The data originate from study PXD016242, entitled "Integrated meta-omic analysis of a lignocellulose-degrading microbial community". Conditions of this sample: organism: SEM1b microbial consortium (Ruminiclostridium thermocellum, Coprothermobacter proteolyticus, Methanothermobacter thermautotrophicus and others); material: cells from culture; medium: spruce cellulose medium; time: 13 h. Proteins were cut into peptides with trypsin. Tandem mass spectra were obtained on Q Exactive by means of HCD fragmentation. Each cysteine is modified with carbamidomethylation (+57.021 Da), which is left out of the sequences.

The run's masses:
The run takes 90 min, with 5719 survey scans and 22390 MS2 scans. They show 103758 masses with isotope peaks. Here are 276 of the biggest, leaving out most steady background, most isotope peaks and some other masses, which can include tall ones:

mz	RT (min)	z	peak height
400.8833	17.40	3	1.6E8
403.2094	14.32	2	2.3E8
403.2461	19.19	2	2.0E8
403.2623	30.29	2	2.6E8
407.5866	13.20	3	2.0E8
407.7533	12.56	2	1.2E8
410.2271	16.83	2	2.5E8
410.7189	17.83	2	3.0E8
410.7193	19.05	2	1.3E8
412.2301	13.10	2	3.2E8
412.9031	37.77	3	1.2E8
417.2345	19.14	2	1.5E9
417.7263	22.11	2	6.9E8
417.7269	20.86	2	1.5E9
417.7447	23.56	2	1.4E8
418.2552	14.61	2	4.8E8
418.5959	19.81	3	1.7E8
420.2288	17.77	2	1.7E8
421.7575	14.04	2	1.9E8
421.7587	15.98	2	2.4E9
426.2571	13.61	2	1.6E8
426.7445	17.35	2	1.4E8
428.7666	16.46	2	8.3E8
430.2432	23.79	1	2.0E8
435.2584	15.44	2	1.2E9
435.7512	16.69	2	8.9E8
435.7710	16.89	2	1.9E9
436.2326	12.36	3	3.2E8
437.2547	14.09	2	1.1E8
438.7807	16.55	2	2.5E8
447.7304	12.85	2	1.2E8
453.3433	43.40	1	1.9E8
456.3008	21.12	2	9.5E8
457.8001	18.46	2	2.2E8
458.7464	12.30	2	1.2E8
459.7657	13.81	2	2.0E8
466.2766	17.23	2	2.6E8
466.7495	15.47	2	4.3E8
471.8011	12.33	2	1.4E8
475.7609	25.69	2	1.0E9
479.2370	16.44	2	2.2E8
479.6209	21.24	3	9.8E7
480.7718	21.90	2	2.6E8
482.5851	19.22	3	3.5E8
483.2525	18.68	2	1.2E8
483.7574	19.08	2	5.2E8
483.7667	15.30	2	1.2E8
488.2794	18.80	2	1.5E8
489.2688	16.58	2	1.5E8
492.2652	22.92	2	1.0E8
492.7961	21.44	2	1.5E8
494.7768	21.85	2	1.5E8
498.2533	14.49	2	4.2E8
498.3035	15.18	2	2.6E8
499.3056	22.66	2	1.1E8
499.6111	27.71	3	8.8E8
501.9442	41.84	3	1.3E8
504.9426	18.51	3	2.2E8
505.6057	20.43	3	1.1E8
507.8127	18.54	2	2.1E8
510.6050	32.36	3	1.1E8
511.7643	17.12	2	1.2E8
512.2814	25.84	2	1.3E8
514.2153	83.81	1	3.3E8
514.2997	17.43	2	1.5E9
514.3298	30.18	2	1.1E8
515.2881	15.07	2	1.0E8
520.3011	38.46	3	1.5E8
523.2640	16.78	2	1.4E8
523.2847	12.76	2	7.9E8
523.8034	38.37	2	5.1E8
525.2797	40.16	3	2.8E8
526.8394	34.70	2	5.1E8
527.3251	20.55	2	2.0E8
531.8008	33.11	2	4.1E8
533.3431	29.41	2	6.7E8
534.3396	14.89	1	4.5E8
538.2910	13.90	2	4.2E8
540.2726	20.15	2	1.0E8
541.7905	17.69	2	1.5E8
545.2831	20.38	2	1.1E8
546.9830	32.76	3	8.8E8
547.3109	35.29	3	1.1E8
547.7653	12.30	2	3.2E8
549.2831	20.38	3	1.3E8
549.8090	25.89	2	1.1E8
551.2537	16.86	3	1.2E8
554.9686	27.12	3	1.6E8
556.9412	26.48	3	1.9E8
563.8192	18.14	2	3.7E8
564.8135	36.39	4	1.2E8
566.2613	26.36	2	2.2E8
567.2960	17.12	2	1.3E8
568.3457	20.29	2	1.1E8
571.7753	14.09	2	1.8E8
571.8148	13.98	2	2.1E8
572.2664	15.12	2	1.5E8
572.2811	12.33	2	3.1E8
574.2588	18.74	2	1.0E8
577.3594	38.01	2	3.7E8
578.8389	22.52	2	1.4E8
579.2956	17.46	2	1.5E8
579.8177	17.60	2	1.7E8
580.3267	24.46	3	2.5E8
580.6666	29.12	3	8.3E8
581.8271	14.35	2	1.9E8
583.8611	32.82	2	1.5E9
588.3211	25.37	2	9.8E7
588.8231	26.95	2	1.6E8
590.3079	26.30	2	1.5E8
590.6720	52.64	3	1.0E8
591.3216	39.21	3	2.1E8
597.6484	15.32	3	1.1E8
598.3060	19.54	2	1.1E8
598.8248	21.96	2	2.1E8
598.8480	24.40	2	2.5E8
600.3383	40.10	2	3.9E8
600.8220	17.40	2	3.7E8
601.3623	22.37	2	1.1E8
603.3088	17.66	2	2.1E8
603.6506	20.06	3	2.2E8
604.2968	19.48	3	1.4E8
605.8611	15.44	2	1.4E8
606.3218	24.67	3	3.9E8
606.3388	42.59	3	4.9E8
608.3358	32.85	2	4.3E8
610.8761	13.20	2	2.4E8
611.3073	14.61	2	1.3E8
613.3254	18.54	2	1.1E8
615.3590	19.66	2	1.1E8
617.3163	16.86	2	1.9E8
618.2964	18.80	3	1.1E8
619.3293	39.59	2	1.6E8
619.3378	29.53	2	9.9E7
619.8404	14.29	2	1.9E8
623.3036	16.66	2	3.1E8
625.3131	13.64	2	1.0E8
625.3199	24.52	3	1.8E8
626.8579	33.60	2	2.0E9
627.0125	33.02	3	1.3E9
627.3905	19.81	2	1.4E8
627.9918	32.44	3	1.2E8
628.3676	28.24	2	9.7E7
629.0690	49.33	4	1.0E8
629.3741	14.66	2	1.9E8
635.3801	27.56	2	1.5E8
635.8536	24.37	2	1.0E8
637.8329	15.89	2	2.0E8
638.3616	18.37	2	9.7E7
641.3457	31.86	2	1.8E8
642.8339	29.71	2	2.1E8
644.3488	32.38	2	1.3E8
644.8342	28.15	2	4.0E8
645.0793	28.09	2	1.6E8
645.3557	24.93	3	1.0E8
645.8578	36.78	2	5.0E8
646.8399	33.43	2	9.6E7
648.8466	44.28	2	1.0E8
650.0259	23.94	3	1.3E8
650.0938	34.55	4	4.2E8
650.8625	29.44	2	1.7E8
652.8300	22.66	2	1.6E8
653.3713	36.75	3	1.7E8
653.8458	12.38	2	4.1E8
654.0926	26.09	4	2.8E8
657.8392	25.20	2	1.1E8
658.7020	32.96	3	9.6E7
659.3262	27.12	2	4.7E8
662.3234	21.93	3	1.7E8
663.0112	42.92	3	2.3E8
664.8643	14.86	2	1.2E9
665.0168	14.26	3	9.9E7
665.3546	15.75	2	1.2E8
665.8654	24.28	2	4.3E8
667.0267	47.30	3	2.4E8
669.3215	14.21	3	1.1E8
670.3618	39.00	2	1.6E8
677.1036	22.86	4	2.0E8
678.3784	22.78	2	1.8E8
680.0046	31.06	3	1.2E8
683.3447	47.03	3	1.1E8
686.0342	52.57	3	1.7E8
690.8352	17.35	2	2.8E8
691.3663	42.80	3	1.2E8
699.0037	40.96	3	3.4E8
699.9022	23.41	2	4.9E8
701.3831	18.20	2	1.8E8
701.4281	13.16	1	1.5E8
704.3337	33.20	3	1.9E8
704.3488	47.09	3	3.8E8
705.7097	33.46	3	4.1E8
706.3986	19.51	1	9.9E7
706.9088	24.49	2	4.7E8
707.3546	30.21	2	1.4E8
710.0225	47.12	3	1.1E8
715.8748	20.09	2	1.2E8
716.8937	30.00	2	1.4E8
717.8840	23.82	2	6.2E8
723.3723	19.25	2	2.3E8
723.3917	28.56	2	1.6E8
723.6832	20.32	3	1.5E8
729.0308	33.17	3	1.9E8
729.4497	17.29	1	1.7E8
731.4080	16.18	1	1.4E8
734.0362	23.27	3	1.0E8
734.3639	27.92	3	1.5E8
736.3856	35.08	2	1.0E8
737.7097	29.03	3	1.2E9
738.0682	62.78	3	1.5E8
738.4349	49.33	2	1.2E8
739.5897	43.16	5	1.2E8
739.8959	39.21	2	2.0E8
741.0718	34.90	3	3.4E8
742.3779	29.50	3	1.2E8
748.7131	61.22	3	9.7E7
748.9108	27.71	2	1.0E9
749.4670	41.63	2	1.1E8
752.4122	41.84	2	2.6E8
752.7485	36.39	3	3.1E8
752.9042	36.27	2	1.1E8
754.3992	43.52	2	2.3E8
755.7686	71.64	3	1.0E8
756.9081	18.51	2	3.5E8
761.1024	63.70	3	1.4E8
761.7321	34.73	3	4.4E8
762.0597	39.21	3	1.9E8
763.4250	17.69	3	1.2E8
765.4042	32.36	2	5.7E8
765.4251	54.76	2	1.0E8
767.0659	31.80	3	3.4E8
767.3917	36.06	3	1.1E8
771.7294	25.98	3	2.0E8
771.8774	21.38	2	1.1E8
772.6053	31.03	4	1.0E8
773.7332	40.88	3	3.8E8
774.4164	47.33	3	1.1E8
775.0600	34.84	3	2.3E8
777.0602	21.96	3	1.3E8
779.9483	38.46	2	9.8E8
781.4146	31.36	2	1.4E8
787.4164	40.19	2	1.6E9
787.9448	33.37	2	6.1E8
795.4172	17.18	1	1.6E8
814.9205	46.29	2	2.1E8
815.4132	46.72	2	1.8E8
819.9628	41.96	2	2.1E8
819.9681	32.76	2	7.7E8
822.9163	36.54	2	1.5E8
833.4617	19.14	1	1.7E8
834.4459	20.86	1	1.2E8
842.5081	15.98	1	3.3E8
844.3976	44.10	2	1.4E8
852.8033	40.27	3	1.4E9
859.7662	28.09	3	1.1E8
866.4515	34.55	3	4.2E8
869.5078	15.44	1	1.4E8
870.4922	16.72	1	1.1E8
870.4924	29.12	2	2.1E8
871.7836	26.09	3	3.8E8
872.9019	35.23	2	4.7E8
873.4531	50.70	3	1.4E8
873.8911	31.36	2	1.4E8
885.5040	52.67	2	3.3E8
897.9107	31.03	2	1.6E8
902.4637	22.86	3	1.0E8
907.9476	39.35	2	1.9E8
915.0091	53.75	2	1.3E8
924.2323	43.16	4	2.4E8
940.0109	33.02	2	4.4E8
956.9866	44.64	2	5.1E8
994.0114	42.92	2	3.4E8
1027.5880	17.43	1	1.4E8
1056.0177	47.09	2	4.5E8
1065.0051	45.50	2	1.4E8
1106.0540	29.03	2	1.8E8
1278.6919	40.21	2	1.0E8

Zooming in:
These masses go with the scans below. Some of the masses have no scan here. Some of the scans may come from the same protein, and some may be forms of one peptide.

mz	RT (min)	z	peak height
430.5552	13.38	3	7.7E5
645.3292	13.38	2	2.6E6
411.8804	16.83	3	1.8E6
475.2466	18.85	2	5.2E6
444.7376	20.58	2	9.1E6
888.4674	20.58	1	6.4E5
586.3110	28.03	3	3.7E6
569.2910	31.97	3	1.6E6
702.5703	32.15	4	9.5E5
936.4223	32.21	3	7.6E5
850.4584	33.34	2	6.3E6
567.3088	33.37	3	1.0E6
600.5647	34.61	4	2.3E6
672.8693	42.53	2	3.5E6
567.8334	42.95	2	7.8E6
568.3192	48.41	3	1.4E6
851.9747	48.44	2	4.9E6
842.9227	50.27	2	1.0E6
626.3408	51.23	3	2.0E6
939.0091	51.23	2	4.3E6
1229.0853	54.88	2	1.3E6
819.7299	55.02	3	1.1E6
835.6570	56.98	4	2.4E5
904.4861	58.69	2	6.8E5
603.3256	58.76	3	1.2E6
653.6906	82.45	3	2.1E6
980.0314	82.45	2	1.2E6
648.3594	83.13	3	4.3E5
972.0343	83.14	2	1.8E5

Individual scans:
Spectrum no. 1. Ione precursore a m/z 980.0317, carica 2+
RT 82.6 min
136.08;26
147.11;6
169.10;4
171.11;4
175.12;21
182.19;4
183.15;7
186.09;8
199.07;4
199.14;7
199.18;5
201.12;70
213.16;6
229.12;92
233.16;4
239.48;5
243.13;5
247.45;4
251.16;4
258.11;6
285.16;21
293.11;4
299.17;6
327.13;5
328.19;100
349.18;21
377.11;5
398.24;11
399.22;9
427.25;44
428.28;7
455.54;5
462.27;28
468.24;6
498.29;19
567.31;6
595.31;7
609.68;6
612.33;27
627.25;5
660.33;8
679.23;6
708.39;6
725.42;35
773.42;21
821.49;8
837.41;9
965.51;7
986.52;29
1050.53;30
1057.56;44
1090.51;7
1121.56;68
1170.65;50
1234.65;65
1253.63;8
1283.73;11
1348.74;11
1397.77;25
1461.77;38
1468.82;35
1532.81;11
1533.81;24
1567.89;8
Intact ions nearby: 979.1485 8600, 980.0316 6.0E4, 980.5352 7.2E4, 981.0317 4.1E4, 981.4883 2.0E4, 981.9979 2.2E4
Annotation: 175.12 [y1], 349.18 [y3], 462.27 [y4], 837.41 [y7], 1050.53 [y9], 1121.56 [y10], 1234.65 [y11], 1461.77 [y13], 1532.81 [y14], 229.12 [b2], 328.19 [b3], 427.25 [b4], 498.29 [b5], 612.33 [b6], 725.42 [b7], 660.33 [y6-CH4SO], 773.42 [y7-CH4SO], 986.52 [y9-CH4SO], 1057.56 [y10-CH4SO], 1170.65 [y11-CH4SO], 1283.73 [y12-CH4SO], 1397.77 [y13-CH4SO], 1468.82 [y14-CH4SO], 595.31 [b6-NH3], 708.39 [b7-NH3], 201.12 [a2], 171.11 [int(VA)], 186.09 [int(AN)], 199.14 [int(VV)], 213.16 [int(IV)], 285.16 [int(VAN)], 299.17 [int(ANI)], 398.24 [int(VANI)]
Possible sequences:
1. DIVVANIIANVIM[Oxidation]DISSR: 99%
From: Ribosomal protein L11 methyltransferase (prmA, A3DF23, Acetivibrio thermocellus)

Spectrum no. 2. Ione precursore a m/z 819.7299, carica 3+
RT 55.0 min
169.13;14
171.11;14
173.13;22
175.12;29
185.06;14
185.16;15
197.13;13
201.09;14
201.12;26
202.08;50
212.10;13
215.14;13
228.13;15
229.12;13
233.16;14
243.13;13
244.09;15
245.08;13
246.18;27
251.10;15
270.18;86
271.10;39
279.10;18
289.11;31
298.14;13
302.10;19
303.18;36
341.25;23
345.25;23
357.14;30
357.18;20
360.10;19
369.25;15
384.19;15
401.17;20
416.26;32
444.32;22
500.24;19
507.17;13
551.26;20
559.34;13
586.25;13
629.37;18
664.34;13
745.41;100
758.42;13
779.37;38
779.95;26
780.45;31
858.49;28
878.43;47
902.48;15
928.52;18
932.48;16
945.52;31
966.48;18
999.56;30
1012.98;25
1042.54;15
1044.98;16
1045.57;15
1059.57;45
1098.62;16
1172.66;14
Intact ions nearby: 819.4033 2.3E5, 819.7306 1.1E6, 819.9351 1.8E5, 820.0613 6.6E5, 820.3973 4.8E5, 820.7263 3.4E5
Annotation: 246.18 [y2], 345.25 [y3], 173.13 [y3 2+], 444.32 [y4], 559.34 [y5], 745.41 [y7], 858.49 [y8], 945.52 [y9], 1059.57 [y10], 1172.66 [y11], 202.08 [b2], 289.11 [b3], 1042.54 [y10-NH3], 185.06 [b2-NH3], 271.10 [b3-H2O], 384.19 [b4-H2O], 302.10 [int(GED)], 360.10 [int(DDE)], 401.17 [int(GEDV)], 507.17 [int(DDEF)]
Possible sequences:
1. SNSIDYVDDEFLNSLGEDVVVK: 99%
From: Ribosomal protein L11 methyltransferase (prmA, A3DF23, Acetivibrio thermocellus)

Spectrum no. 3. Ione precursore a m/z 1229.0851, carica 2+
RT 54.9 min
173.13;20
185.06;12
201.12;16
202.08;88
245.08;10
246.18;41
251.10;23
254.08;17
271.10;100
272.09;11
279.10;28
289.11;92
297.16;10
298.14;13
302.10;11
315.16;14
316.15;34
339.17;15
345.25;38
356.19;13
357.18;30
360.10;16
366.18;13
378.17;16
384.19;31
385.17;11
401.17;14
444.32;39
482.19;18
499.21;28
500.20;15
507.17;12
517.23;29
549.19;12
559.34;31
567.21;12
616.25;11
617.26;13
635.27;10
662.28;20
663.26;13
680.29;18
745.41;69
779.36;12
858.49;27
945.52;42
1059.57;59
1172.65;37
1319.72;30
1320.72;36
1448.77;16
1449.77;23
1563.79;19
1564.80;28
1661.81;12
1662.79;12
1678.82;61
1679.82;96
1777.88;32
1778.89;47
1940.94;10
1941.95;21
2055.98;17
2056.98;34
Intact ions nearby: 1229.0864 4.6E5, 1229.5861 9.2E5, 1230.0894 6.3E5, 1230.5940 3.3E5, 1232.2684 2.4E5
The same neutral mass as scan 2, in a different charge state and at about the same time. The peaks in common include that scan's y3, y4, y5, y7, y8, y9, y10 and y11.
Annotation: 246.18 [y2], 345.25 [y3], 444.32 [y4], 559.34 [y5], 745.41 [y7], 858.49 [y8], 945.52 [y9], 1059.57 [y10], 1172.65 [y11], 1319.72 [y12], 1448.77 [y13], 1563.79 [y14], 1678.82 [y15], 1777.88 [y16], 1940.94 [y17], 2055.98 [y18], 202.08 [b2], 289.11 [b3], 517.23 [b5], 680.29 [b6], 779.36 [b7], 185.06 [b2-NH3], 271.10 [b3-H2O], 272.09 [b3-NH3], 384.19 [b4-H2O], 385.17 [b4-NH3], 499.21 [b5-H2O], 500.20 [b5-NH3], 662.28 [b6-H2O], 663.26 [b6-NH3], 173.13 [int(SI-CO)], 201.12 [int(SI)], 245.08 [int(DE)], 251.10 [int(DY-CO)], 279.10 [int(DY)], 297.16 [int(NSI-H2O)], 298.14 [int(SID-H2O)], 302.10 [int(GED)], 315.16 [int(NSI)], 316.15 [int(SID)], 360.10 [int(DDE)], 378.17 [int(DYV)], 401.17 [int(GEDV)], 507.17 [int(DDEF)], 1320.72 [y12 isotope], 1449.77 [y13 isotope], 1564.80 [y14 isotope], 1679.82 [y15 isotope], 1778.89 [y16 isotope], 1941.95 [y17 isotope], 2056.98 [y18 isotope]
Possible sequences:
1. SNSIDYVDDEFLNSLGEDVVVK: 99%
From: Ribosomal protein L11 methyltransferase (prmA, A3DF23, Acetivibrio thermocellus)

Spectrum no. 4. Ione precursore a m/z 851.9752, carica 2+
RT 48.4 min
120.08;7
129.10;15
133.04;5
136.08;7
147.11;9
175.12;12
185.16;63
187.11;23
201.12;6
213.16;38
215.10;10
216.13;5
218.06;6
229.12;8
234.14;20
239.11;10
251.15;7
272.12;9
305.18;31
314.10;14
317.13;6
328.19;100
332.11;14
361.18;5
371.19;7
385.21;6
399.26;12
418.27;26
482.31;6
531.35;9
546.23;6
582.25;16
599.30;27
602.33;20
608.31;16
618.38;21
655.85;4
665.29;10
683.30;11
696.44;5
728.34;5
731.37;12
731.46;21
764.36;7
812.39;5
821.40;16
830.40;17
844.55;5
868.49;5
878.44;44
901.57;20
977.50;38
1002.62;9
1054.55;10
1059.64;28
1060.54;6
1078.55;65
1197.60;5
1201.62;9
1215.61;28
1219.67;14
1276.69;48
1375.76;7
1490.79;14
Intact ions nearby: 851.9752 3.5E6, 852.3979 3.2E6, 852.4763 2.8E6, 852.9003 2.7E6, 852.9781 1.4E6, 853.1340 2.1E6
Annotation: 147.11 [y1], 234.14 [y2], 305.18 [y3], 418.27 [y4], 531.35 [y5], 618.38 [y6], 731.46 [y7], 844.55 [y8], 901.57 [y9], 1002.62 [y10], 1059.64 [y11], 1219.67 [y12], 1276.69 [y13], 1375.76 [y14], 1490.79 [y15], 213.16 [b2], 328.19 [b3], 129.10 [y1-H2O], 216.13 [y2-H2O], 185.16 [a2], 187.11 [int(DV-CO)], 201.12 [int(LS)], 215.10 [int(DV)], 218.06 [int(GC)], 229.12 [int(ID)], 272.12 [int(DVG)], 317.13 [int(VGC)], 385.21 [int(IDVG)], 133.04 [C(cam) immonium]
Possible sequences:
1. VIDVGCGTGILSIIASK: 99%
From: Ribosomal protein L11 methyltransferase (prmA, A3DF23, Acetivibrio thermocellus)

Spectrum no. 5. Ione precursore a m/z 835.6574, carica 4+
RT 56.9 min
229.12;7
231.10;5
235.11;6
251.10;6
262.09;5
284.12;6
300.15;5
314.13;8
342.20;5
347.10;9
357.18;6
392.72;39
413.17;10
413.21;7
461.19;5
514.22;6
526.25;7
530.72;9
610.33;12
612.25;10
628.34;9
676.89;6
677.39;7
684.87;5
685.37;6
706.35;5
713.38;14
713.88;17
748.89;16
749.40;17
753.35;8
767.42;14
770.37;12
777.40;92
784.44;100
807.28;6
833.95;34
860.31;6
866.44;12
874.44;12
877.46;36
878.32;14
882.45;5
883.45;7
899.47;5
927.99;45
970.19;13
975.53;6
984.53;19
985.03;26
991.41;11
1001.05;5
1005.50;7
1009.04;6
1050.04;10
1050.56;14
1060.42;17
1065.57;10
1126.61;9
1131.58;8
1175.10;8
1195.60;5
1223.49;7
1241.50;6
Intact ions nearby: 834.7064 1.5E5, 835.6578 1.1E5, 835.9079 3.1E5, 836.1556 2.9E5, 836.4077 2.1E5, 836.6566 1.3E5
Annotation: 784.44 [y6], 392.72 [y6 2+], 899.47 [y7], 684.87 [y12 2+], 713.38 [y13 2+], 748.89 [y14 2+], 777.40 [y15 2+], 833.95 [y16 2+], 877.46 [y17 2+], 927.99 [y18 2+], 984.53 [y19 2+], 1050.04 [y20 2+], 1131.58 [y21 2+], 1175.10 [y22 2+], 883.45 [y25 3+], 461.19 [b4], 807.28 [b7], 878.32 [b8], 991.41 [b9], 1241.50 [b11], 767.42 [y6-NH3], 882.45 [y7-NH3], 1195.60 [y10-NH3], 975.53 [y19-H2O 2+], 314.13 [b3-H2O], 514.22 [b5-H2O], 860.31 [b8-H2O], 1060.42 [b10-H2O], 1223.49 [b11-H2O], 231.10 [int(TE)], 251.10 [int(SY)], 300.15 [int(DAI)], 347.10 [int(ACD)], 357.18 [int(NEI)], 610.33 [int(PNEIR)], 685.37 [y12 2+ isotope], 713.88 [y13 2+ isotope], 749.40 [y14 2+ isotope], 985.03 [y19 2+ isotope]
Possible sequences:
1. TTEEACDAISYMLTSIGAGGVAIEDPNEIRR: 90%
From: Ribosomal protein L11 methyltransferase (prmA, A3DF23, Acetivibrio thermocellus)

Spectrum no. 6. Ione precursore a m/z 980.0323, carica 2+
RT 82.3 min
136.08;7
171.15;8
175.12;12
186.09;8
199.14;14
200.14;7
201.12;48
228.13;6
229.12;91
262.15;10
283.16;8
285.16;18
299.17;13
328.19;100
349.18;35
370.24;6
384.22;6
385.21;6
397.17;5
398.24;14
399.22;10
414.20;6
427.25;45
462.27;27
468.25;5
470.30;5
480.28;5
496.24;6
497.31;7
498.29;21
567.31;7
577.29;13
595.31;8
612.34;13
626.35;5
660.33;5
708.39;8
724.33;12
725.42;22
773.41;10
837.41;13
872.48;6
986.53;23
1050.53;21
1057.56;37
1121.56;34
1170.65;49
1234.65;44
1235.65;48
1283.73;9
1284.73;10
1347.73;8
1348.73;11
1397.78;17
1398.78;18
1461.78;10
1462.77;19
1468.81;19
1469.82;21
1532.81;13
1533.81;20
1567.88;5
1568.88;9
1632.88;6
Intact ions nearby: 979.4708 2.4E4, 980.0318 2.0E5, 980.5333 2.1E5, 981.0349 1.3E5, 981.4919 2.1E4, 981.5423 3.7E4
The same precursor as scan 1 and at about the same time. Recurring here: that scan's y3, y4, y7, y9, y10, y11, y13 and y14.
Annotation: 175.12 [y1], 262.15 [y2], 349.18 [y3], 462.27 [y4], 577.29 [y5], 724.33 [y6], 837.41 [y7], 1050.53 [y9], 1121.56 [y10], 1234.65 [y11], 1347.73 [y12], 1461.78 [y13], 1532.81 [y14], 229.12 [b2], 328.19 [b3], 427.25 [b4], 498.29 [b5], 612.34 [b6], 725.42 [b7], 660.33 [y6-CH4SO], 773.41 [y7-CH4SO], 872.48 [y8-CH4SO], 986.53 [y9-CH4SO], 1057.56 [y10-CH4SO], 1170.65 [y11-CH4SO], 1283.73 [y12-CH4SO], 1397.78 [y13-CH4SO], 1468.81 [y14-CH4SO], 1567.88 [y15-CH4SO], 480.28 [b5-H2O], 595.31 [b6-NH3], 708.39 [b7-NH3], 201.12 [a2], 470.30 [a5], 171.15 [int(VV-CO)], 186.09 [int(AN)], 199.14 [int(VV)], 200.14 [int(NI-CO)], 228.13 [int(NI)], 285.16 [int(VAN)], 299.17 [int(ANI)], 384.22 [int(VVAN)], 398.24 [int(VANI)], 1235.65 [y11 isotope], 1284.73 [y12-CH4SO isotope], 1348.73 [y12 isotope], 1398.78 [y13-CH4SO isotope], 1469.82 [y14-CH4SO isotope], 1533.81 [y14 isotope], 1568.88 [y15-CH4SO isotope]
Possible sequences:
1. DIVVANIIANVIM[Oxidation]DISSR: 99%
From: Ribosomal protein L11 methyltransferase (prmA, A3DF23, Acetivibrio thermocellus)

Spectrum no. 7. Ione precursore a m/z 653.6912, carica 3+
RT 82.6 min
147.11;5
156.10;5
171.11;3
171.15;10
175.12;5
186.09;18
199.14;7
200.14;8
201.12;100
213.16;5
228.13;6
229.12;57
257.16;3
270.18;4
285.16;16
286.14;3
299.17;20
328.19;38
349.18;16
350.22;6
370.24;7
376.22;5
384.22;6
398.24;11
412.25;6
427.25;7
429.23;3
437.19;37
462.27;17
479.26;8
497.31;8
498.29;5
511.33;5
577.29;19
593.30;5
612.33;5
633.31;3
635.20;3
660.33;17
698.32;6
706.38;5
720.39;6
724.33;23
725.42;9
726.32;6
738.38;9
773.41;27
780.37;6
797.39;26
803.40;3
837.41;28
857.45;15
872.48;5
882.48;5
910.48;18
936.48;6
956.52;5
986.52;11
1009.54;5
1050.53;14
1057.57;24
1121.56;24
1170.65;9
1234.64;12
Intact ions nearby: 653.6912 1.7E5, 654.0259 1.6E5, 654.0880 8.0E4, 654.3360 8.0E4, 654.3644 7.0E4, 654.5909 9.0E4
Same neutral mass as scan 6, in a different charge state and at about the same time. The peaks in common include scan 6's y3, y4, y5, y6, y7, y9, y10 and y11.
Annotation: 175.12 [y1], 349.18 [y3], 462.27 [y4], 577.29 [y5], 724.33 [y6], 837.41 [y7], 936.48 [y8], 1050.53 [y9], 1121.56 [y10], 1234.64 [y11], 229.12 [b2], 328.19 [b3], 427.25 [b4], 498.29 [b5], 612.33 [b6], 725.42 [b7], 660.33 [y6-CH4SO], 773.41 [y7-CH4SO], 872.48 [y8-CH4SO], 986.52 [y9-CH4SO], 1170.65 [y11-CH4SO], 201.12 [a2], 171.11 [int(VA)], 171.15 [int(VV-CO)], 186.09 [int(AN)], 199.14 [int(VV)], 200.14 [int(NI-CO)], 228.13 [int(NI)], 270.18 [int(VVA)], 285.16 [int(VAN)], 299.17 [int(ANI)], 384.22 [int(VVAN)], 398.24 [int(VANI)], 412.25 [int(ANII)]
Possible sequences:
1. DIVVANIIANVIM[Oxidation]DISSR: 99%
From: Ribosomal protein L11 methyltransferase (prmA, A3DF23, Acetivibrio thermocellus)
Probable co-eluting peptide: VIHENFGIVEGLM[Oxidation]TTVHATTATQK (4+), giving 147.11 [y1], 213.16 [b2], 350.22 [b3], 376.22 [y3], 479.26 [b4], 593.30 [b5], 720.39 [y7], 797.39 [b7], 857.45 [y8], 910.48 [b8], 956.52 [y9], 1009.54 [b9], 1057.57 [y10]

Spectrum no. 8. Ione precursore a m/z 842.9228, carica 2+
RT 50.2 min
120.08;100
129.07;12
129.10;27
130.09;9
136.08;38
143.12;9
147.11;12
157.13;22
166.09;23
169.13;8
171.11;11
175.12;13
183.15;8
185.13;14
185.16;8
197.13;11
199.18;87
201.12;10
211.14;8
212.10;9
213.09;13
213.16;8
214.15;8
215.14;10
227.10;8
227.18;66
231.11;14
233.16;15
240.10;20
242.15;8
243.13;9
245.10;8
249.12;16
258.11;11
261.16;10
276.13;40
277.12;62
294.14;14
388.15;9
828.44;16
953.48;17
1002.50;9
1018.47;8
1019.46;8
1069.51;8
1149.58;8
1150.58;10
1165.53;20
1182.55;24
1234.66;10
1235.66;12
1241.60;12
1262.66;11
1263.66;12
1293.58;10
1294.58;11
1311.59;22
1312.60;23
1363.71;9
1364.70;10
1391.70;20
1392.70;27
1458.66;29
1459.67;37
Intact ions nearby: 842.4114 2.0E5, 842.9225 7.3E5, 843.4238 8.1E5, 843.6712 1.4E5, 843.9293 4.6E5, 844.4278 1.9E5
Annotation: 166.09 [y1], 294.14 [y2], 953.48 [y7], 1182.55 [y9], 1311.59 [y10], 1458.66 [y11], 227.18 [b2], 1002.50 [b8], 1262.66 [b10], 1391.70 [b11], 276.13 [y2-H2O], 277.12 [y2-NH3], 1165.53 [y9-NH3], 1293.58 [y10-H2O], 1294.58 [y10-NH3], 199.18 [a2], 1234.66 [a10], 1363.71 [a11], 215.14 [int(LE-CO)], 233.16 [int(LF-CO)], 240.10 [int(EQ-H2O)], 243.13 [int(LE)], 258.11 [int(EQ)], 261.16 [int(LF)], 120.08 [F immonium], 1235.66 [a10 isotope], 1263.66 [b10 isotope], 1312.60 [y10 isotope], 1364.70 [a11 isotope], 1392.70 [b11 isotope], 1459.67 [y11 isotope]
Possible sequences:
1. LLFENDNRFLEQF: 99%
From: Phenylalanine--tRNA ligase alpha subunit (pheS, A0A1H3BGI6, Tepidimicrobium xylanilyticum)

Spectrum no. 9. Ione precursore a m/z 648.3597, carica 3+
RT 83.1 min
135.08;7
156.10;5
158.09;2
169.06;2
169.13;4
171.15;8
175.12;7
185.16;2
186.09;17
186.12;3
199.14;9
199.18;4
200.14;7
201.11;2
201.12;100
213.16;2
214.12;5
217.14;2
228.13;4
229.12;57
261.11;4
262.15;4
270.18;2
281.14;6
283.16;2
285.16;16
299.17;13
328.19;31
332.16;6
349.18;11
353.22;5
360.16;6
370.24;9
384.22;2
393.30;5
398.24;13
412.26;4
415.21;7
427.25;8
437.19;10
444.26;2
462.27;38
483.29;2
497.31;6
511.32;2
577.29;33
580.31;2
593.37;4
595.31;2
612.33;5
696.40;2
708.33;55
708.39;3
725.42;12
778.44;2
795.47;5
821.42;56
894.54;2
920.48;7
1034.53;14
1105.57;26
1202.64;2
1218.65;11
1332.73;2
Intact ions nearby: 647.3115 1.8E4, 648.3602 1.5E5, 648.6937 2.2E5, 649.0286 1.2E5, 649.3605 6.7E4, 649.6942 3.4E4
Against scan 1, the neutral mass is about 15.99 Da lighter. Shared peaks include scan 1's b2, b3, b4, b6, b7, y1, y3 and y4. Shifted by that mass: scan 1's y7 to 821.42, y9 to 1034.53, y10 to 1105.57, y11 to 1218.65.
Annotation: 175.12 [y1], 262.15 [y2], 349.18 [y3], 462.27 [y4], 577.29 [y5], 708.33 [y6], 821.42 [y7], 920.48 [y8], 1034.53 [y9], 1105.57 [y10], 1218.65 [y11], 229.12 [b2], 328.19 [b3], 427.25 [b4], 612.33 [b6], 725.42 [b7], 158.09 [y1-NH3], 332.16 [y3-NH3], 444.26 [y4-H2O], 595.31 [b6-NH3], 708.39 [b7-NH3], 201.12 [a2], 171.15 [int(VV-CO)], 185.16 [int(IV-CO)], 186.09 [int(AN)], 186.12 [int(NV-CO)], 199.14 [int(VV)], 200.14 [int(NI-CO)], 213.16 [int(IV)], 214.12 [int(NV)], 228.13 [int(NI)], 270.18 [int(VVA)], 285.16 [int(VAN)], 299.17 [int(ANI)], 360.16 [int(IMD)], 384.22 [int(VVAN)], 398.24 [int(VANI)], 412.26 [int(ANII)]
Possible sequences:
1. DIVVANIIANVIMDISSR: 99%
From: Ribosomal protein L11 methyltransferase (prmA, A3DF23, Acetivibrio thermocellus)

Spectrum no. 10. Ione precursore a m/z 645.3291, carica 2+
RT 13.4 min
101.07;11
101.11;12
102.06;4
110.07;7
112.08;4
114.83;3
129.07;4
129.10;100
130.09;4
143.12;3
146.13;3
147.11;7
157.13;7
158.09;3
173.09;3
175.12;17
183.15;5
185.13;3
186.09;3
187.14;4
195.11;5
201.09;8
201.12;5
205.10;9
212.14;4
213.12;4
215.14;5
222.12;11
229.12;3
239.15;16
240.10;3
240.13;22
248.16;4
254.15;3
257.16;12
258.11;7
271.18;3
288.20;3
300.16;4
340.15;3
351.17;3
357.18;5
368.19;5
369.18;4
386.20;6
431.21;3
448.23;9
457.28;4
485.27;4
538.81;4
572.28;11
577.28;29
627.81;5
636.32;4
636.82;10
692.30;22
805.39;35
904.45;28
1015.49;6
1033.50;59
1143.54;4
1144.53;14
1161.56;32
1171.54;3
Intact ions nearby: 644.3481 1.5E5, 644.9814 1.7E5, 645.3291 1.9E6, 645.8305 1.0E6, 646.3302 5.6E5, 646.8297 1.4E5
Annotation: 175.12 [y1], 288.20 [y2], 448.23 [y3], 577.28 [y4], 692.30 [y5], 805.39 [y6], 904.45 [y7], 1033.50 [y8], 1161.56 [y9], 257.16 [b2], 386.20 [b3], 485.27 [b4], 158.09 [y1-NH3], 271.18 [y2-NH3], 431.21 [y3-NH3], 1015.49 [y8-H2O], 1143.54 [y9-H2O], 1144.53 [y9-NH3], 572.28 [y9-H2O 2+], 239.15 [b2-H2O], 240.13 [b2-NH3], 368.19 [b3-H2O], 369.18 [b3-NH3], 101.11 [a1], 457.28 [a4], 636.32 [p-H2O 2+], 636.82 [p-NH3 2+], 201.12 [int(EV-CO)], 229.12 [int(EV)], 240.10 [int(QE-H2O)], 258.11 [int(QE)], 357.18 [int(QEV)], 101.07 [Q immonium], 102.06 [E immonium]
Possible sequences:
1. KQEVLDECLR: 99%
From: Ribosomal protein L11 methyltransferase (prmA, A3DF23, Acetivibrio thermocellus)

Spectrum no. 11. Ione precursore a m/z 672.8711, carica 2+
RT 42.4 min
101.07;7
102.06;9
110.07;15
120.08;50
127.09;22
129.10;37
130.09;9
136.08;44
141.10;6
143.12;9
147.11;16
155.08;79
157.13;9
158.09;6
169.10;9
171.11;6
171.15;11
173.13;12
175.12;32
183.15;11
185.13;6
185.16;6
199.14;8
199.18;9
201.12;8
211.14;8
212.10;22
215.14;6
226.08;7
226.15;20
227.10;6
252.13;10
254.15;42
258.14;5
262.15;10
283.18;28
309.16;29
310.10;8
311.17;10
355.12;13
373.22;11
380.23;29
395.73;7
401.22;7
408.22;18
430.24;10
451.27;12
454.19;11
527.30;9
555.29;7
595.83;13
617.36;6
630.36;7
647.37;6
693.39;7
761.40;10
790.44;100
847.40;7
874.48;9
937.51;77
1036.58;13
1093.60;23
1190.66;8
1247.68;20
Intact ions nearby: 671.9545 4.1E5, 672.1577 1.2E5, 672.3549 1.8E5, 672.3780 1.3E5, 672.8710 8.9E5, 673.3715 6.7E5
Annotation: 175.12 [y1], 451.27 [y3], 693.39 [y5], 790.44 [y6], 395.73 [y6 2+], 937.51 [y7], 1036.58 [y8], 1093.60 [y9], 1190.66 [y10], 595.83 [y10 2+], 1247.68 [y11], 155.08 [b2], 252.13 [b3], 309.16 [b4], 408.22 [b5], 555.29 [b6], 158.09 [y1-NH3], 127.09 [a2], 380.23 [a5], 527.30 [a6], 183.15 [int(PL-CO)], 211.14 [int(PL)], 212.10 [int(GPG)], 254.15 [int(PGV)], 311.17 [int(GPGV)], 401.22 [int(PGVF)], 102.06 [E immonium], 120.08 [F immonium], 136.08 [Y immonium]
Possible sequences:
1. PGPGVFPLEYLR: 99%
From: Malate oxidoreductase (COPRO5265_0583, B5Y841, Coprothermobacter proteolyticus)

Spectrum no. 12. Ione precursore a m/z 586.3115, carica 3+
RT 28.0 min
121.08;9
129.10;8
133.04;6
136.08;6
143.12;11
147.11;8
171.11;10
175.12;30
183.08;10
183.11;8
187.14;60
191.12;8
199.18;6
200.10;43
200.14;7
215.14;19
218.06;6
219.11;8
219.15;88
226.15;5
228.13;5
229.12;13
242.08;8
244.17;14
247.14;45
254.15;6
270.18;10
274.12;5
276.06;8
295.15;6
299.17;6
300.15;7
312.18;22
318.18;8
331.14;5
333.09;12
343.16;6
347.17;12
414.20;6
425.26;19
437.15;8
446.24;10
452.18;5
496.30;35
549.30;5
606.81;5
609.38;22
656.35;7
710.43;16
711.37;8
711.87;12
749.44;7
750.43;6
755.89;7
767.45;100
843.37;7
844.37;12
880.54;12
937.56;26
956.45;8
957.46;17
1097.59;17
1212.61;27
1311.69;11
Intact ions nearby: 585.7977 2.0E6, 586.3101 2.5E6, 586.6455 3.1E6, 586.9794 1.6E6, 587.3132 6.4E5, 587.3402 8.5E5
Annotation: no ion series assigned
Possible sequences: no confident match

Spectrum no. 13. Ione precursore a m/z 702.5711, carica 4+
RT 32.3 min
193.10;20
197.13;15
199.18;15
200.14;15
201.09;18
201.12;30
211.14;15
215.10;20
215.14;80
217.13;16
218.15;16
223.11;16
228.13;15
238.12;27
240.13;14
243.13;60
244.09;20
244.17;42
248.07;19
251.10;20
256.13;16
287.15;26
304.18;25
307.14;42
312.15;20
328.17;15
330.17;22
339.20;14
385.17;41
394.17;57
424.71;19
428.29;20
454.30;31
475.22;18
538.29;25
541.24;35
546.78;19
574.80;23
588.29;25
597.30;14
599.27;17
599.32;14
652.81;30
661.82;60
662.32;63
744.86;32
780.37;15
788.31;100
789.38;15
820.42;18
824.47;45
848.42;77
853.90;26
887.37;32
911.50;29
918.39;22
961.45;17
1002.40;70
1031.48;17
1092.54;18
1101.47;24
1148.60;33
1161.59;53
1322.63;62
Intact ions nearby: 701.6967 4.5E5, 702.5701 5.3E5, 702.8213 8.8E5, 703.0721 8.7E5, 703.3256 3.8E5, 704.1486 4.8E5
Annotation: 307.14 [y2], 394.17 [y3], 541.24 [y4], 788.31 [y6], 887.37 [y7], 1002.40 [y8], 1101.47 [y9], 304.18 [b2], 538.29 [b4], 848.42 [b6], 424.71 [b6 2+], 1092.54 [b8], 546.78 [b8 2+], 597.30 [b9 2+], 1322.63 [b10], 661.82 [b10 2+], 789.38 [b13 2+], 853.90 [b14 2+], 287.15 [b2-NH3], 588.29 [b9-H2O 2+], 652.81 [b10-H2O 2+], 744.86 [b12-H2O 2+], 780.37 [b13-H2O 2+], 820.42 [a6], 201.09 [int(AE)], 215.10 [int(VD)], 238.12 [int(PSA-H2O)], 248.07 [int(SC)], 256.13 [int(PSA)], 385.17 [int(EPSA)], 475.22 [int(PFTE)], 599.27 [int(PSAEVD)], 662.32 [b10 2+ isotope]
Possible sequences:
1. FRPHYFPFTEPSAEVDVSCFSCK: 99%
From: Phenylalanine--tRNA ligase alpha subunit (pheS, A0A1H3BGI6, Tepidimicrobium xylanilyticum)

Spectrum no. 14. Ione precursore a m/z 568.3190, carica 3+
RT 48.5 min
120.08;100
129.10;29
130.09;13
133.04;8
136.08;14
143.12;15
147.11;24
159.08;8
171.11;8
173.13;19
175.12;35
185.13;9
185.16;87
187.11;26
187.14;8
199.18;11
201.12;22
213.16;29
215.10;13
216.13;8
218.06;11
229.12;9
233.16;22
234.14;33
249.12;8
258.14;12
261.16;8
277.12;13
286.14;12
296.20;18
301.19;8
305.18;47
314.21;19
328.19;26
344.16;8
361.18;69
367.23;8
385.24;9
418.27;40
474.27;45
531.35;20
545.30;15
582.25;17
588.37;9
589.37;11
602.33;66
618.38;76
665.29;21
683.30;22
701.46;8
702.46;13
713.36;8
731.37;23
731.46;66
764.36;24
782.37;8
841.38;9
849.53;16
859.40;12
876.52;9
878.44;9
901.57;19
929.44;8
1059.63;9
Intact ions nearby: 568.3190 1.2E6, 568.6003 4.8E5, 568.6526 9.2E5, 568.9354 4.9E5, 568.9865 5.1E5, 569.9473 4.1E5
Same neutral mass as scan 4, in a different charge state and at about the same time. The peaks in common include that scan's y2, y3, y4, y5, y6, y7, y9 and y11.
Annotation: 147.11 [y1], 234.14 [y2], 305.18 [y3], 418.27 [y4], 531.35 [y5], 618.38 [y6], 731.46 [y7], 901.57 [y9], 1059.63 [y11], 213.16 [b2], 328.19 [b3], 859.40 [b9], 129.10 [y1-H2O], 130.09 [y1-NH3], 216.13 [y2-H2O], 201.12 [y4-NH3 2+], 841.38 [b9-H2O], 185.16 [a2], 296.20 [int(ILS-H2O)], 314.21 [int(ILS)], 385.24 [int(TGIL)], 133.04 [C(cam) immonium]
Possible sequences:
1. VIDVGCGTGILSIIASK: 99%
From: Ribosomal protein L11 methyltransferase (prmA, A3DF23, Acetivibrio thermocellus)

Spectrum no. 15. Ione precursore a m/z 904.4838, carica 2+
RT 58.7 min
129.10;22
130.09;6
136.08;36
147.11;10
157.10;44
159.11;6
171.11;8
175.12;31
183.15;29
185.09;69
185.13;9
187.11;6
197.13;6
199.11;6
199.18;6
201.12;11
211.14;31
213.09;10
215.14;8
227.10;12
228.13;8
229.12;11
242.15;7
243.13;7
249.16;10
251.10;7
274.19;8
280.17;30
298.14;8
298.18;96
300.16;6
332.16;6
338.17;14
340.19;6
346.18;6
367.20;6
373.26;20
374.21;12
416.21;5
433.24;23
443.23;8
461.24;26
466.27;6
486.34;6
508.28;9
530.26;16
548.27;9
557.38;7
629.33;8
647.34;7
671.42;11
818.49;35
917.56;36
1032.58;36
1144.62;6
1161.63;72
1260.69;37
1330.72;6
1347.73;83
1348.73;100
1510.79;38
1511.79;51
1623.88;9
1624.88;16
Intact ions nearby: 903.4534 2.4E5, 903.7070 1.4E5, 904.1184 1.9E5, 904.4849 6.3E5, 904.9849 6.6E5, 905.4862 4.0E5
Annotation: 175.12 [y1], 274.19 [y2], 373.26 [y3], 486.34 [y4], 557.38 [y5], 671.42 [y6], 818.49 [y7], 917.56 [y8], 1032.58 [y9], 1161.63 [y10], 1260.69 [y11], 1347.73 [y12], 1510.79 [y13], 1623.88 [y14], 185.09 [b2], 298.18 [b3], 461.24 [b4], 548.27 [b5], 647.34 [b6], 508.28 [y9-NH3 2+], 280.17 [b3-H2O], 443.23 [b4-H2O], 530.26 [b5-H2O], 629.33 [b6-H2O], 157.10 [a2], 433.24 [a4], 159.11 [int(SV-CO)], 183.15 [int(PL-CO)], 185.13 [int(AI)], 187.11 [int(SV)], 201.12 [int(VE-CO)], 211.14 [int(PL)], 229.12 [int(VE)], 251.10 [int(YS)], 374.21 [int(PLY)], 136.08 [Y immonium], 1348.73 [y12 isotope], 1511.79 [y13 isotope], 1624.88 [y14 isotope]
Possible sequences:
1. SPLYSVEDVFNAIVVR: 99%
From: Homoserine dehydrogenase (Cthe_1376, A3DF79, Acetivibrio thermocellus)

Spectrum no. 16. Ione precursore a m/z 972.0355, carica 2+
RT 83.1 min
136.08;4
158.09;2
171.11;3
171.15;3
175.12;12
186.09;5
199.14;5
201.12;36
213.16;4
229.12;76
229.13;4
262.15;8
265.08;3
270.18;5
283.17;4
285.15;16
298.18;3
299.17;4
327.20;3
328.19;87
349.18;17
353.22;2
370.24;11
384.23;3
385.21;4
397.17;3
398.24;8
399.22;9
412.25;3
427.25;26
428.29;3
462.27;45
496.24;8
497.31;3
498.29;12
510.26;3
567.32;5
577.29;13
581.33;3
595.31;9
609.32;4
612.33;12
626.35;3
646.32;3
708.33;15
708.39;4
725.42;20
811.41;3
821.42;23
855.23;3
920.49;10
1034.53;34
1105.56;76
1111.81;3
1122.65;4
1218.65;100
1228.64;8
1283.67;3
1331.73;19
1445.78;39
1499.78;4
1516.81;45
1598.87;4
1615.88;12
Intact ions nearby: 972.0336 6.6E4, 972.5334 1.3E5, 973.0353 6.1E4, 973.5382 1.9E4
The same neutral mass as scan 9, at another charge and at about the same time. Recurring here: scan 9's y4, y5, y6, y7, y8, y9, y10 and y11.
Annotation: 175.12 [y1], 262.15 [y2], 349.18 [y3], 462.27 [y4], 577.29 [y5], 708.33 [y6], 821.42 [y7], 920.49 [y8], 1034.53 [y9], 1105.56 [y10], 1218.65 [y11], 1331.73 [y12], 1445.78 [y13], 1516.81 [y14], 1615.88 [y15], 229.12 [b2], 328.19 [b3], 427.25 [b4], 498.29 [b5], 612.33 [b6], 725.42 [b7], 1122.65 [b11], 158.09 [y1-NH3], 1499.78 [y14-NH3], 595.31 [b6-NH3], 708.39 [b7-NH3], 201.12 [a2], 171.11 [int(VA)], 171.15 [int(VV-CO)], 186.09 [int(AN)], 199.14 [int(VV)], 213.16 [int(IV)], 270.18 [int(VVA)], 285.15 [int(VAN)], 299.17 [int(ANI)], 327.20 [int(NVI)], 384.23 [int(VVAN)], 398.24 [int(VANI)], 412.25 [int(ANII)]
Possible sequences:
1. DIVVANIIANVIMDISSR: 99%
From: Ribosomal protein L11 methyltransferase (prmA, A3DF23, Acetivibrio thermocellus)

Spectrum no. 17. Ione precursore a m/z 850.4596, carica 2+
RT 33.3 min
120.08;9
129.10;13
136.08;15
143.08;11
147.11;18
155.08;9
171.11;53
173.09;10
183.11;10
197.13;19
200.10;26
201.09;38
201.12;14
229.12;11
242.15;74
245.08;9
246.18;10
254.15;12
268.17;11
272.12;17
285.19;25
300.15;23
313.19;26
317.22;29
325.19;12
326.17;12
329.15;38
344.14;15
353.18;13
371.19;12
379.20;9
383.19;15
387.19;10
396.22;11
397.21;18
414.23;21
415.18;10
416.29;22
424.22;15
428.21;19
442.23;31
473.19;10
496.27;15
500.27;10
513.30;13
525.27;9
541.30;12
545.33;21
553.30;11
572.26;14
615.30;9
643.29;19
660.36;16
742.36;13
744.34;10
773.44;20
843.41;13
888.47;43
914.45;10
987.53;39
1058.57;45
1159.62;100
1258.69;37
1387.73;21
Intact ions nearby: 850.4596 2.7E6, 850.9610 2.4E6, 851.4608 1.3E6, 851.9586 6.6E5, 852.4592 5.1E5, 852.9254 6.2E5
Annotation: 147.11 [y1], 246.18 [y2], 317.22 [y3], 416.29 [y4], 545.33 [y5], 660.36 [y6], 773.44 [y7], 888.47 [y8], 987.53 [y9], 1058.57 [y10], 1159.62 [y11], 1258.69 [y12], 1387.73 [y13], 171.11 [b2], 242.15 [b3], 313.19 [b4], 442.23 [b5], 541.30 [b6], 129.10 [y1-H2O], 424.22 [b5-H2O], 285.19 [a4], 414.23 [a5], 513.30 [a6], 143.08 [int(AA)], 155.08 [int(TA-H2O)], 173.09 [int(TA)], 183.11 [int(VT-H2O)], 200.10 [int(GAA)], 201.09 [int(AE)], 201.12 [int(VT)], 229.12 [int(EV)], 245.08 [int(DE)], 272.12 [int(AAE)], 300.15 [int(AEV)], 329.15 [int(GAAE)], 344.14 [int(DID)], 371.19 [int(AAEV)], 387.19 [int(TAVD)], 415.18 [int(DEVA)], 473.19 [int(DIDE)]
Possible sequences:
1. LGAAEVTAVDIDEVAVK: 99%
From: Ribosomal protein L11 methyltransferase (prmA, A3DF23, Acetivibrio thermocellus)

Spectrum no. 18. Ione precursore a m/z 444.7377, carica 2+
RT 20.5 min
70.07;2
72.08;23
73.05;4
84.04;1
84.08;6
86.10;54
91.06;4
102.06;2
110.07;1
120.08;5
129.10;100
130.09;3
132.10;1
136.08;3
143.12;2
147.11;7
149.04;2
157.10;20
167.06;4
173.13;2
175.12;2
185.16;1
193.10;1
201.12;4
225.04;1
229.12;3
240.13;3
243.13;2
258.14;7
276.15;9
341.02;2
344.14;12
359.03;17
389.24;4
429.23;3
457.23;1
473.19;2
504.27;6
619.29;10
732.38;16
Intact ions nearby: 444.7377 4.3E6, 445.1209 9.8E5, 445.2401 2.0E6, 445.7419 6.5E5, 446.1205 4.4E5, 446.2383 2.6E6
Annotation: 147.11 [y1], 276.15 [y2], 389.24 [y3], 504.27 [y4], 619.29 [y5], 732.38 [y6], 157.10 [b2], 130.09 [y1-NH3], 258.14 [y2-H2O], 129.10 [a2], 201.12 [int(LD-CO)], 229.12 [int(LD)], 243.13 [int(IE)], 344.14 [int(LDD)], 457.23 [int(LDDI)], 473.19 [int(DDIE)], 72.08 [V immonium], 84.04 [E-H2O immonium], 84.08 [K-NH3 immonium], 86.10 [L/I immonium], 102.06 [E immonium]
Possible sequences:
1. GVLDDIEK: 99%
From: Ribosomal protein L11 methyltransferase (prmA, A3DF23, Acetivibrio thermocellus)

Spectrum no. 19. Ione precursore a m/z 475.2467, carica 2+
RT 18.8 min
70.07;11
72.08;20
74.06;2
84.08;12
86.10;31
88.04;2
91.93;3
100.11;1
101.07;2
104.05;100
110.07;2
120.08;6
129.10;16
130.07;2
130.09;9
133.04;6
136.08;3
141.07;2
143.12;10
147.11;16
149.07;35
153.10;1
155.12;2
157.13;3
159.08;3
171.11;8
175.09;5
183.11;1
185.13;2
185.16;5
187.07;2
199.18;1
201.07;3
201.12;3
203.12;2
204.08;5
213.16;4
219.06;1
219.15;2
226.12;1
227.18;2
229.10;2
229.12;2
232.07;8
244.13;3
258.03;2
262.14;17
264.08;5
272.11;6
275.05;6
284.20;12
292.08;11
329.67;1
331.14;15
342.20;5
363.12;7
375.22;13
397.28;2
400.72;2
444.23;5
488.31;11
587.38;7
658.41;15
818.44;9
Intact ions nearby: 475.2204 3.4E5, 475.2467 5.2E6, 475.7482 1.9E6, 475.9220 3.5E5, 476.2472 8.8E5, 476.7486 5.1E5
Annotation: 147.11 [y1], 262.14 [y2], 375.22 [y3], 488.31 [y4], 587.38 [y5], 658.41 [y6], 818.44 [y7], 292.08 [b2], 363.12 [b3], 129.10 [y1-H2O], 130.09 [y1-NH3], 244.13 [y2-H2O], 400.72 [y7-H2O 2+], 264.08 [a2], 143.12 [int(AV-CO)], 171.11 [int(AV)], 185.16 [int(VL-CO)], 199.18 [int(LL-CO)], 201.12 [int(LD-CO)], 204.08 [int(CA-CO)], 213.16 [int(VL)], 227.18 [int(LL)], 229.12 [int(LD)], 232.07 [int(CA)], 284.20 [int(AVL)], 331.14 [int(CAV)], 342.20 [int(LLD)], 397.28 [int(AVLL)], 444.23 [int(CAVL)], 72.08 [V immonium], 84.08 [K-NH3 immonium], 86.10 [L/I immonium], 88.04 [D immonium], 104.05 [M immonium], 133.04 [C(cam) immonium]
Possible sequences:
1. MCAVLLDK: 99%
From: Ribosomal protein L11 methyltransferase (prmA, A3DF23, Acetivibrio thermocellus)

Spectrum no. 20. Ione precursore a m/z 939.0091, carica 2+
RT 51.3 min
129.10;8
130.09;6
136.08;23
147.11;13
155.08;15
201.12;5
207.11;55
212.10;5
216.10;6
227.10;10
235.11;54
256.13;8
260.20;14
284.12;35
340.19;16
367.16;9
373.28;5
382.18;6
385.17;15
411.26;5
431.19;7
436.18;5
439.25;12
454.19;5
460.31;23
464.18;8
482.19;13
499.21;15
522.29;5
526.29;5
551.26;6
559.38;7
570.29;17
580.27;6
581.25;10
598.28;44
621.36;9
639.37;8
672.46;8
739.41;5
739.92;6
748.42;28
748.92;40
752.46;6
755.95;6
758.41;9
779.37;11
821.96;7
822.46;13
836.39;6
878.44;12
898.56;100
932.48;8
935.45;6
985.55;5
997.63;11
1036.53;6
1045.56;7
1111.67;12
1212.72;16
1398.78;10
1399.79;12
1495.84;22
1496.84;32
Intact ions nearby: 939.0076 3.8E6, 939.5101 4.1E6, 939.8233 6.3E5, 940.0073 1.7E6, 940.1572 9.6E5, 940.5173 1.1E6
Annotation: 147.11 [y1], 260.20 [y2], 373.28 [y3], 460.31 [y4], 559.38 [y5], 672.46 [y6], 898.56 [y8], 997.63 [y9], 1111.67 [y10], 1212.72 [y11], 1398.78 [y13], 1495.84 [y14], 748.42 [y14 2+], 821.96 [y15 2+], 235.11 [b2], 382.18 [b3], 129.10 [y1-H2O], 130.09 [y1-NH3], 739.41 [y14-H2O 2+], 207.11 [a2], 155.08 [int(PG)], 201.12 [int(SL)], 216.10 [int(TN)], 227.10 [int(PE)], 284.12 [int(PGE)], 340.19 [int(PEL)], 385.17 [int(PGET)], 431.19 [int(FPGE)], 439.25 [int(VPEL)], 499.21 [int(PGETN)], 526.29 [int(PELVS)], 598.28 [int(PGETNV)], 639.37 [int(PELVSL)], 136.08 [Y immonium], 739.92 [y14-H2O 2+ isotope], 748.92 [y14 2+ isotope], 822.46 [y15 2+ isotope], 1399.79 [y13 isotope], 1496.84 [y14 isotope]
Possible sequences:
1. AYFPGETNVPELVSLIK: 99%
From: Ribosomal protein L11 methyltransferase (prmA, A3DF23, Acetivibrio thermocellus)

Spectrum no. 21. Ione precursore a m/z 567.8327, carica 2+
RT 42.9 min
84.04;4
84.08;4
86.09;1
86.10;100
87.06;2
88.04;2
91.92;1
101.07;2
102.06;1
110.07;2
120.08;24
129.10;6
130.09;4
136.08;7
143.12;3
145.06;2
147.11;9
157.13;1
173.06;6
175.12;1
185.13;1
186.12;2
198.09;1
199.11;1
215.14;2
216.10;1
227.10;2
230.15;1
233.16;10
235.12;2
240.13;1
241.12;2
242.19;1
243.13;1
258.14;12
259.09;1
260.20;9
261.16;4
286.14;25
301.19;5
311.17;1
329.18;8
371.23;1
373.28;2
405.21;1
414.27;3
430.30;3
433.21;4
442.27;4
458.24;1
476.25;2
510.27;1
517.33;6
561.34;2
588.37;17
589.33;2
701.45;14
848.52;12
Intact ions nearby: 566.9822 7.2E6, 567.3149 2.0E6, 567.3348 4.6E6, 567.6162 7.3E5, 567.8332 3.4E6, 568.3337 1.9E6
Annotation: 147.11 [y1], 260.20 [y2], 373.28 [y3], 430.30 [y4], 517.33 [y5], 588.37 [y6], 701.45 [y7], 848.52 [y8], 173.06 [b2], 286.14 [b3], 433.21 [b4], 129.10 [y1-H2O], 130.09 [y1-NH3], 242.19 [y2-H2O], 88.04 [a1], 145.06 [a2], 258.14 [a3], 405.21 [a4], 157.13 [int(IA-CO)], 185.13 [int(IA)], 198.09 [int(ASG-H2O)], 216.10 [int(ASG)], 233.16 [int(LF-CO)], 261.16 [int(LF)], 329.18 [int(IASG)], 371.23 [int(SGII)], 84.08 [K-NH3 immonium], 86.10 [L/I immonium], 120.08 [F immonium]
Possible sequences:
1. DGLFIASGIIK picked at isotope +1: 99%
From: Ribosomal protein L11 methyltransferase (prmA, A3DF23, Acetivibrio thermocellus)

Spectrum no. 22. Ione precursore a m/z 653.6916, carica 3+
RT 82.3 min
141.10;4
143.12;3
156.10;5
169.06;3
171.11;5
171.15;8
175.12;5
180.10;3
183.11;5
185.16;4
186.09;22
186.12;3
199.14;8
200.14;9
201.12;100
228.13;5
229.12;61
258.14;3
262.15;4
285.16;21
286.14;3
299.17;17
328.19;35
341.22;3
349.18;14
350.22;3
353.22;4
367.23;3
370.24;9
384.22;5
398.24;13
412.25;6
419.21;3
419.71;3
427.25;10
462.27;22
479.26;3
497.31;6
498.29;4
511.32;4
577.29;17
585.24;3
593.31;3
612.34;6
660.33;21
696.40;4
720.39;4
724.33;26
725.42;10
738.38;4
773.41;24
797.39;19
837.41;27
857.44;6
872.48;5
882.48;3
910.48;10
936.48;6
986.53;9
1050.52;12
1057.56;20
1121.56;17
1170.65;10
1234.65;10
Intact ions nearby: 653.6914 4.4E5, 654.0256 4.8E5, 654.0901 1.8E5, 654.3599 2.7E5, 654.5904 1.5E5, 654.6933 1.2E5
The same precursor as scan 7 and at about the same time. The peaks in common include scan 7's y4, y5, y6, y7, y8, y9, y10 and y11.
Annotation: 175.12 [y1], 262.15 [y2], 349.18 [y3], 462.27 [y4], 577.29 [y5], 724.33 [y6], 837.41 [y7], 419.21 [y7 2+], 936.48 [y8], 1050.52 [y9], 1121.56 [y10], 1234.65 [y11], 229.12 [b2], 328.19 [b3], 427.25 [b4], 498.29 [b5], 612.34 [b6], 725.42 [b7], 660.33 [y6-CH4SO], 773.41 [y7-CH4SO], 872.48 [y8-CH4SO], 986.53 [y9-CH4SO], 1057.56 [y10-CH4SO], 1170.65 [y11-CH4SO], 201.12 [a2], 143.12 [int(VA-CO)], 171.11 [int(VA)], 171.15 [int(VV-CO)], 186.09 [int(AN)], 199.14 [int(VV)], 200.14 [int(NI-CO)], 228.13 [int(NI)], 285.16 [int(VAN)], 299.17 [int(ANI)], 341.22 [int(NII)], 384.22 [int(VVAN)], 398.24 [int(VANI)], 412.25 [int(ANII)], 419.71 [y7 2+ isotope]
Possible sequences:
1. DIVVANIIANVIM[Oxidation]DISSR: 99%
From: Ribosomal protein L11 methyltransferase (prmA, A3DF23, Acetivibrio thermocellus)

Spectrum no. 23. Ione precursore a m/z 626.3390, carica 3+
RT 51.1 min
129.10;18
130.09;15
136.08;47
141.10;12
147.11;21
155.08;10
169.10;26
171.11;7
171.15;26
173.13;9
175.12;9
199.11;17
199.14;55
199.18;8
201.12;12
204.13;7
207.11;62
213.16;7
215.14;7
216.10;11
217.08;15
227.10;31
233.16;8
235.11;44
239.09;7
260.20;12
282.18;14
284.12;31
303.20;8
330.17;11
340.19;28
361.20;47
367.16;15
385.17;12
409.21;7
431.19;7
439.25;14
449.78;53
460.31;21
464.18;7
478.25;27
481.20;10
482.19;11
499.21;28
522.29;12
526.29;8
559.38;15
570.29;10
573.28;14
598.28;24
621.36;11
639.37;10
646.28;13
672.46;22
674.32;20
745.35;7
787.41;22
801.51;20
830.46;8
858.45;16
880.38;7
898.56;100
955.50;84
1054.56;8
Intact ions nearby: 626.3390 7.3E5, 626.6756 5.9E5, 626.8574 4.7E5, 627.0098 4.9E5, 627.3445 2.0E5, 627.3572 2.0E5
The same neutral mass as scan 20, at another charge and at about the same time. Shared peaks include scan 20's b2, y1, y2, y4, y5, y6 and y8.
Annotation: 147.11 [y1], 260.20 [y2], 460.31 [y4], 559.38 [y5], 672.46 [y6], 801.51 [y7], 898.56 [y8], 449.78 [y8 2+], 235.11 [b2], 880.38 [b8], 129.10 [y1-H2O], 130.09 [y1-NH3], 207.11 [a2], 284.12 [int(PGE)], 340.19 [int(PEL)], 385.17 [int(PGET)], 431.19 [int(FPGE)], 439.25 [int(VPEL)], 499.21 [int(PGETN)], 526.29 [int(PELVS)], 598.28 [int(PGETNV)], 639.37 [int(PELVSL)], 136.08 [Y immonium]
Possible sequences:
1. AYFPGETNVPELVSLIK: 99%
From: Ribosomal protein L11 methyltransferase (prmA, A3DF23, Acetivibrio thermocellus)

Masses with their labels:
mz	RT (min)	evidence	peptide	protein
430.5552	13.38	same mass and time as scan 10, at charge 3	KQEVLDECLR	prmA
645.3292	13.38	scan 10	KQEVLDECLR	prmA
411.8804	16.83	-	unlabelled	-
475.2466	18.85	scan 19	MCAVLLDK	prmA
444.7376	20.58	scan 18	GVLDDIEK	prmA
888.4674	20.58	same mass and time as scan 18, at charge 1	GVLDDIEK	prmA
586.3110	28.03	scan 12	unlabelled	-
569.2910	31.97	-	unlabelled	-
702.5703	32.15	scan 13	FRPHYFPFTEPSAEVDVSCFSCK	pheS
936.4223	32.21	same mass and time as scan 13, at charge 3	FRPHYFPFTEPSAEVDVSCFSCK	pheS
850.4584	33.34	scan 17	LGAAEVTAVDIDEVAVK	prmA
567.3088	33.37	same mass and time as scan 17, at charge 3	LGAAEVTAVDIDEVAVK	prmA
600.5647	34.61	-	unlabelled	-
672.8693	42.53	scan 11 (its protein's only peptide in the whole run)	PGPGVFPLEYLR	Malate oxidoreductase (B5Y841) (rests on one peptide)
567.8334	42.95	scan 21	DGLFIASGIIK picked at isotope +1	prmA
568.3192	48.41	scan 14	VIDVGCGTGILSIIASK	prmA
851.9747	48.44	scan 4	VIDVGCGTGILSIIASK	prmA
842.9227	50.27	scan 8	LLFENDNRFLEQF	pheS
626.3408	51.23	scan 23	AYFPGETNVPELVSLIK	prmA
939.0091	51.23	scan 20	AYFPGETNVPELVSLIK	prmA
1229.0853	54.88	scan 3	SNSIDYVDDEFLNSLGEDVVVK	prmA
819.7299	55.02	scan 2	SNSIDYVDDEFLNSLGEDVVVK	prmA
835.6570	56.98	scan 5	TTEEACDAISYMLTSIGAGGVAIEDPNEIRR	prmA
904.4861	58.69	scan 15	SPLYSVEDVFNAIVVR	Homoserine dehydrogenase (A3DF79)
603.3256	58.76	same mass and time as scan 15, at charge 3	SPLYSVEDVFNAIVVR	Homoserine dehydrogenase (A3DF79)
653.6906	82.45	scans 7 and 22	DIVVANIIANVIM[Oxidation]DISSR	prmA
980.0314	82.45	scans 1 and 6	DIVVANIIANVIM[Oxidation]DISSR	prmA
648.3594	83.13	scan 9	DIVVANIIANVIMDISSR	prmA
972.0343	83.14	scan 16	DIVVANIIANVIMDISSR	prmA

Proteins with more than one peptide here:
- Scans 1, 2, 3, 4, 5, 6, 7, 9, 10, 14, 16, 17, 18, 19, 20, 21, 22 and 23: 10 peptides of Ribosomal protein L11 methyltransferase (prmA, A3DF23, Acetivibrio thermocellus). These scans cover residues 10-40, 45-83, 163-170, 178-211, 230-237, 241-258, 266-276 and 279-288 of its 313 residues.
- Scans 8 and 13: 2 peptides of Phenylalanine--tRNA ligase alpha subunit (pheS, A0A1H3BGI6, Tepidimicrobium xylanilyticum). These scans cover residues 245-267 and 328-340 of its 340 residues.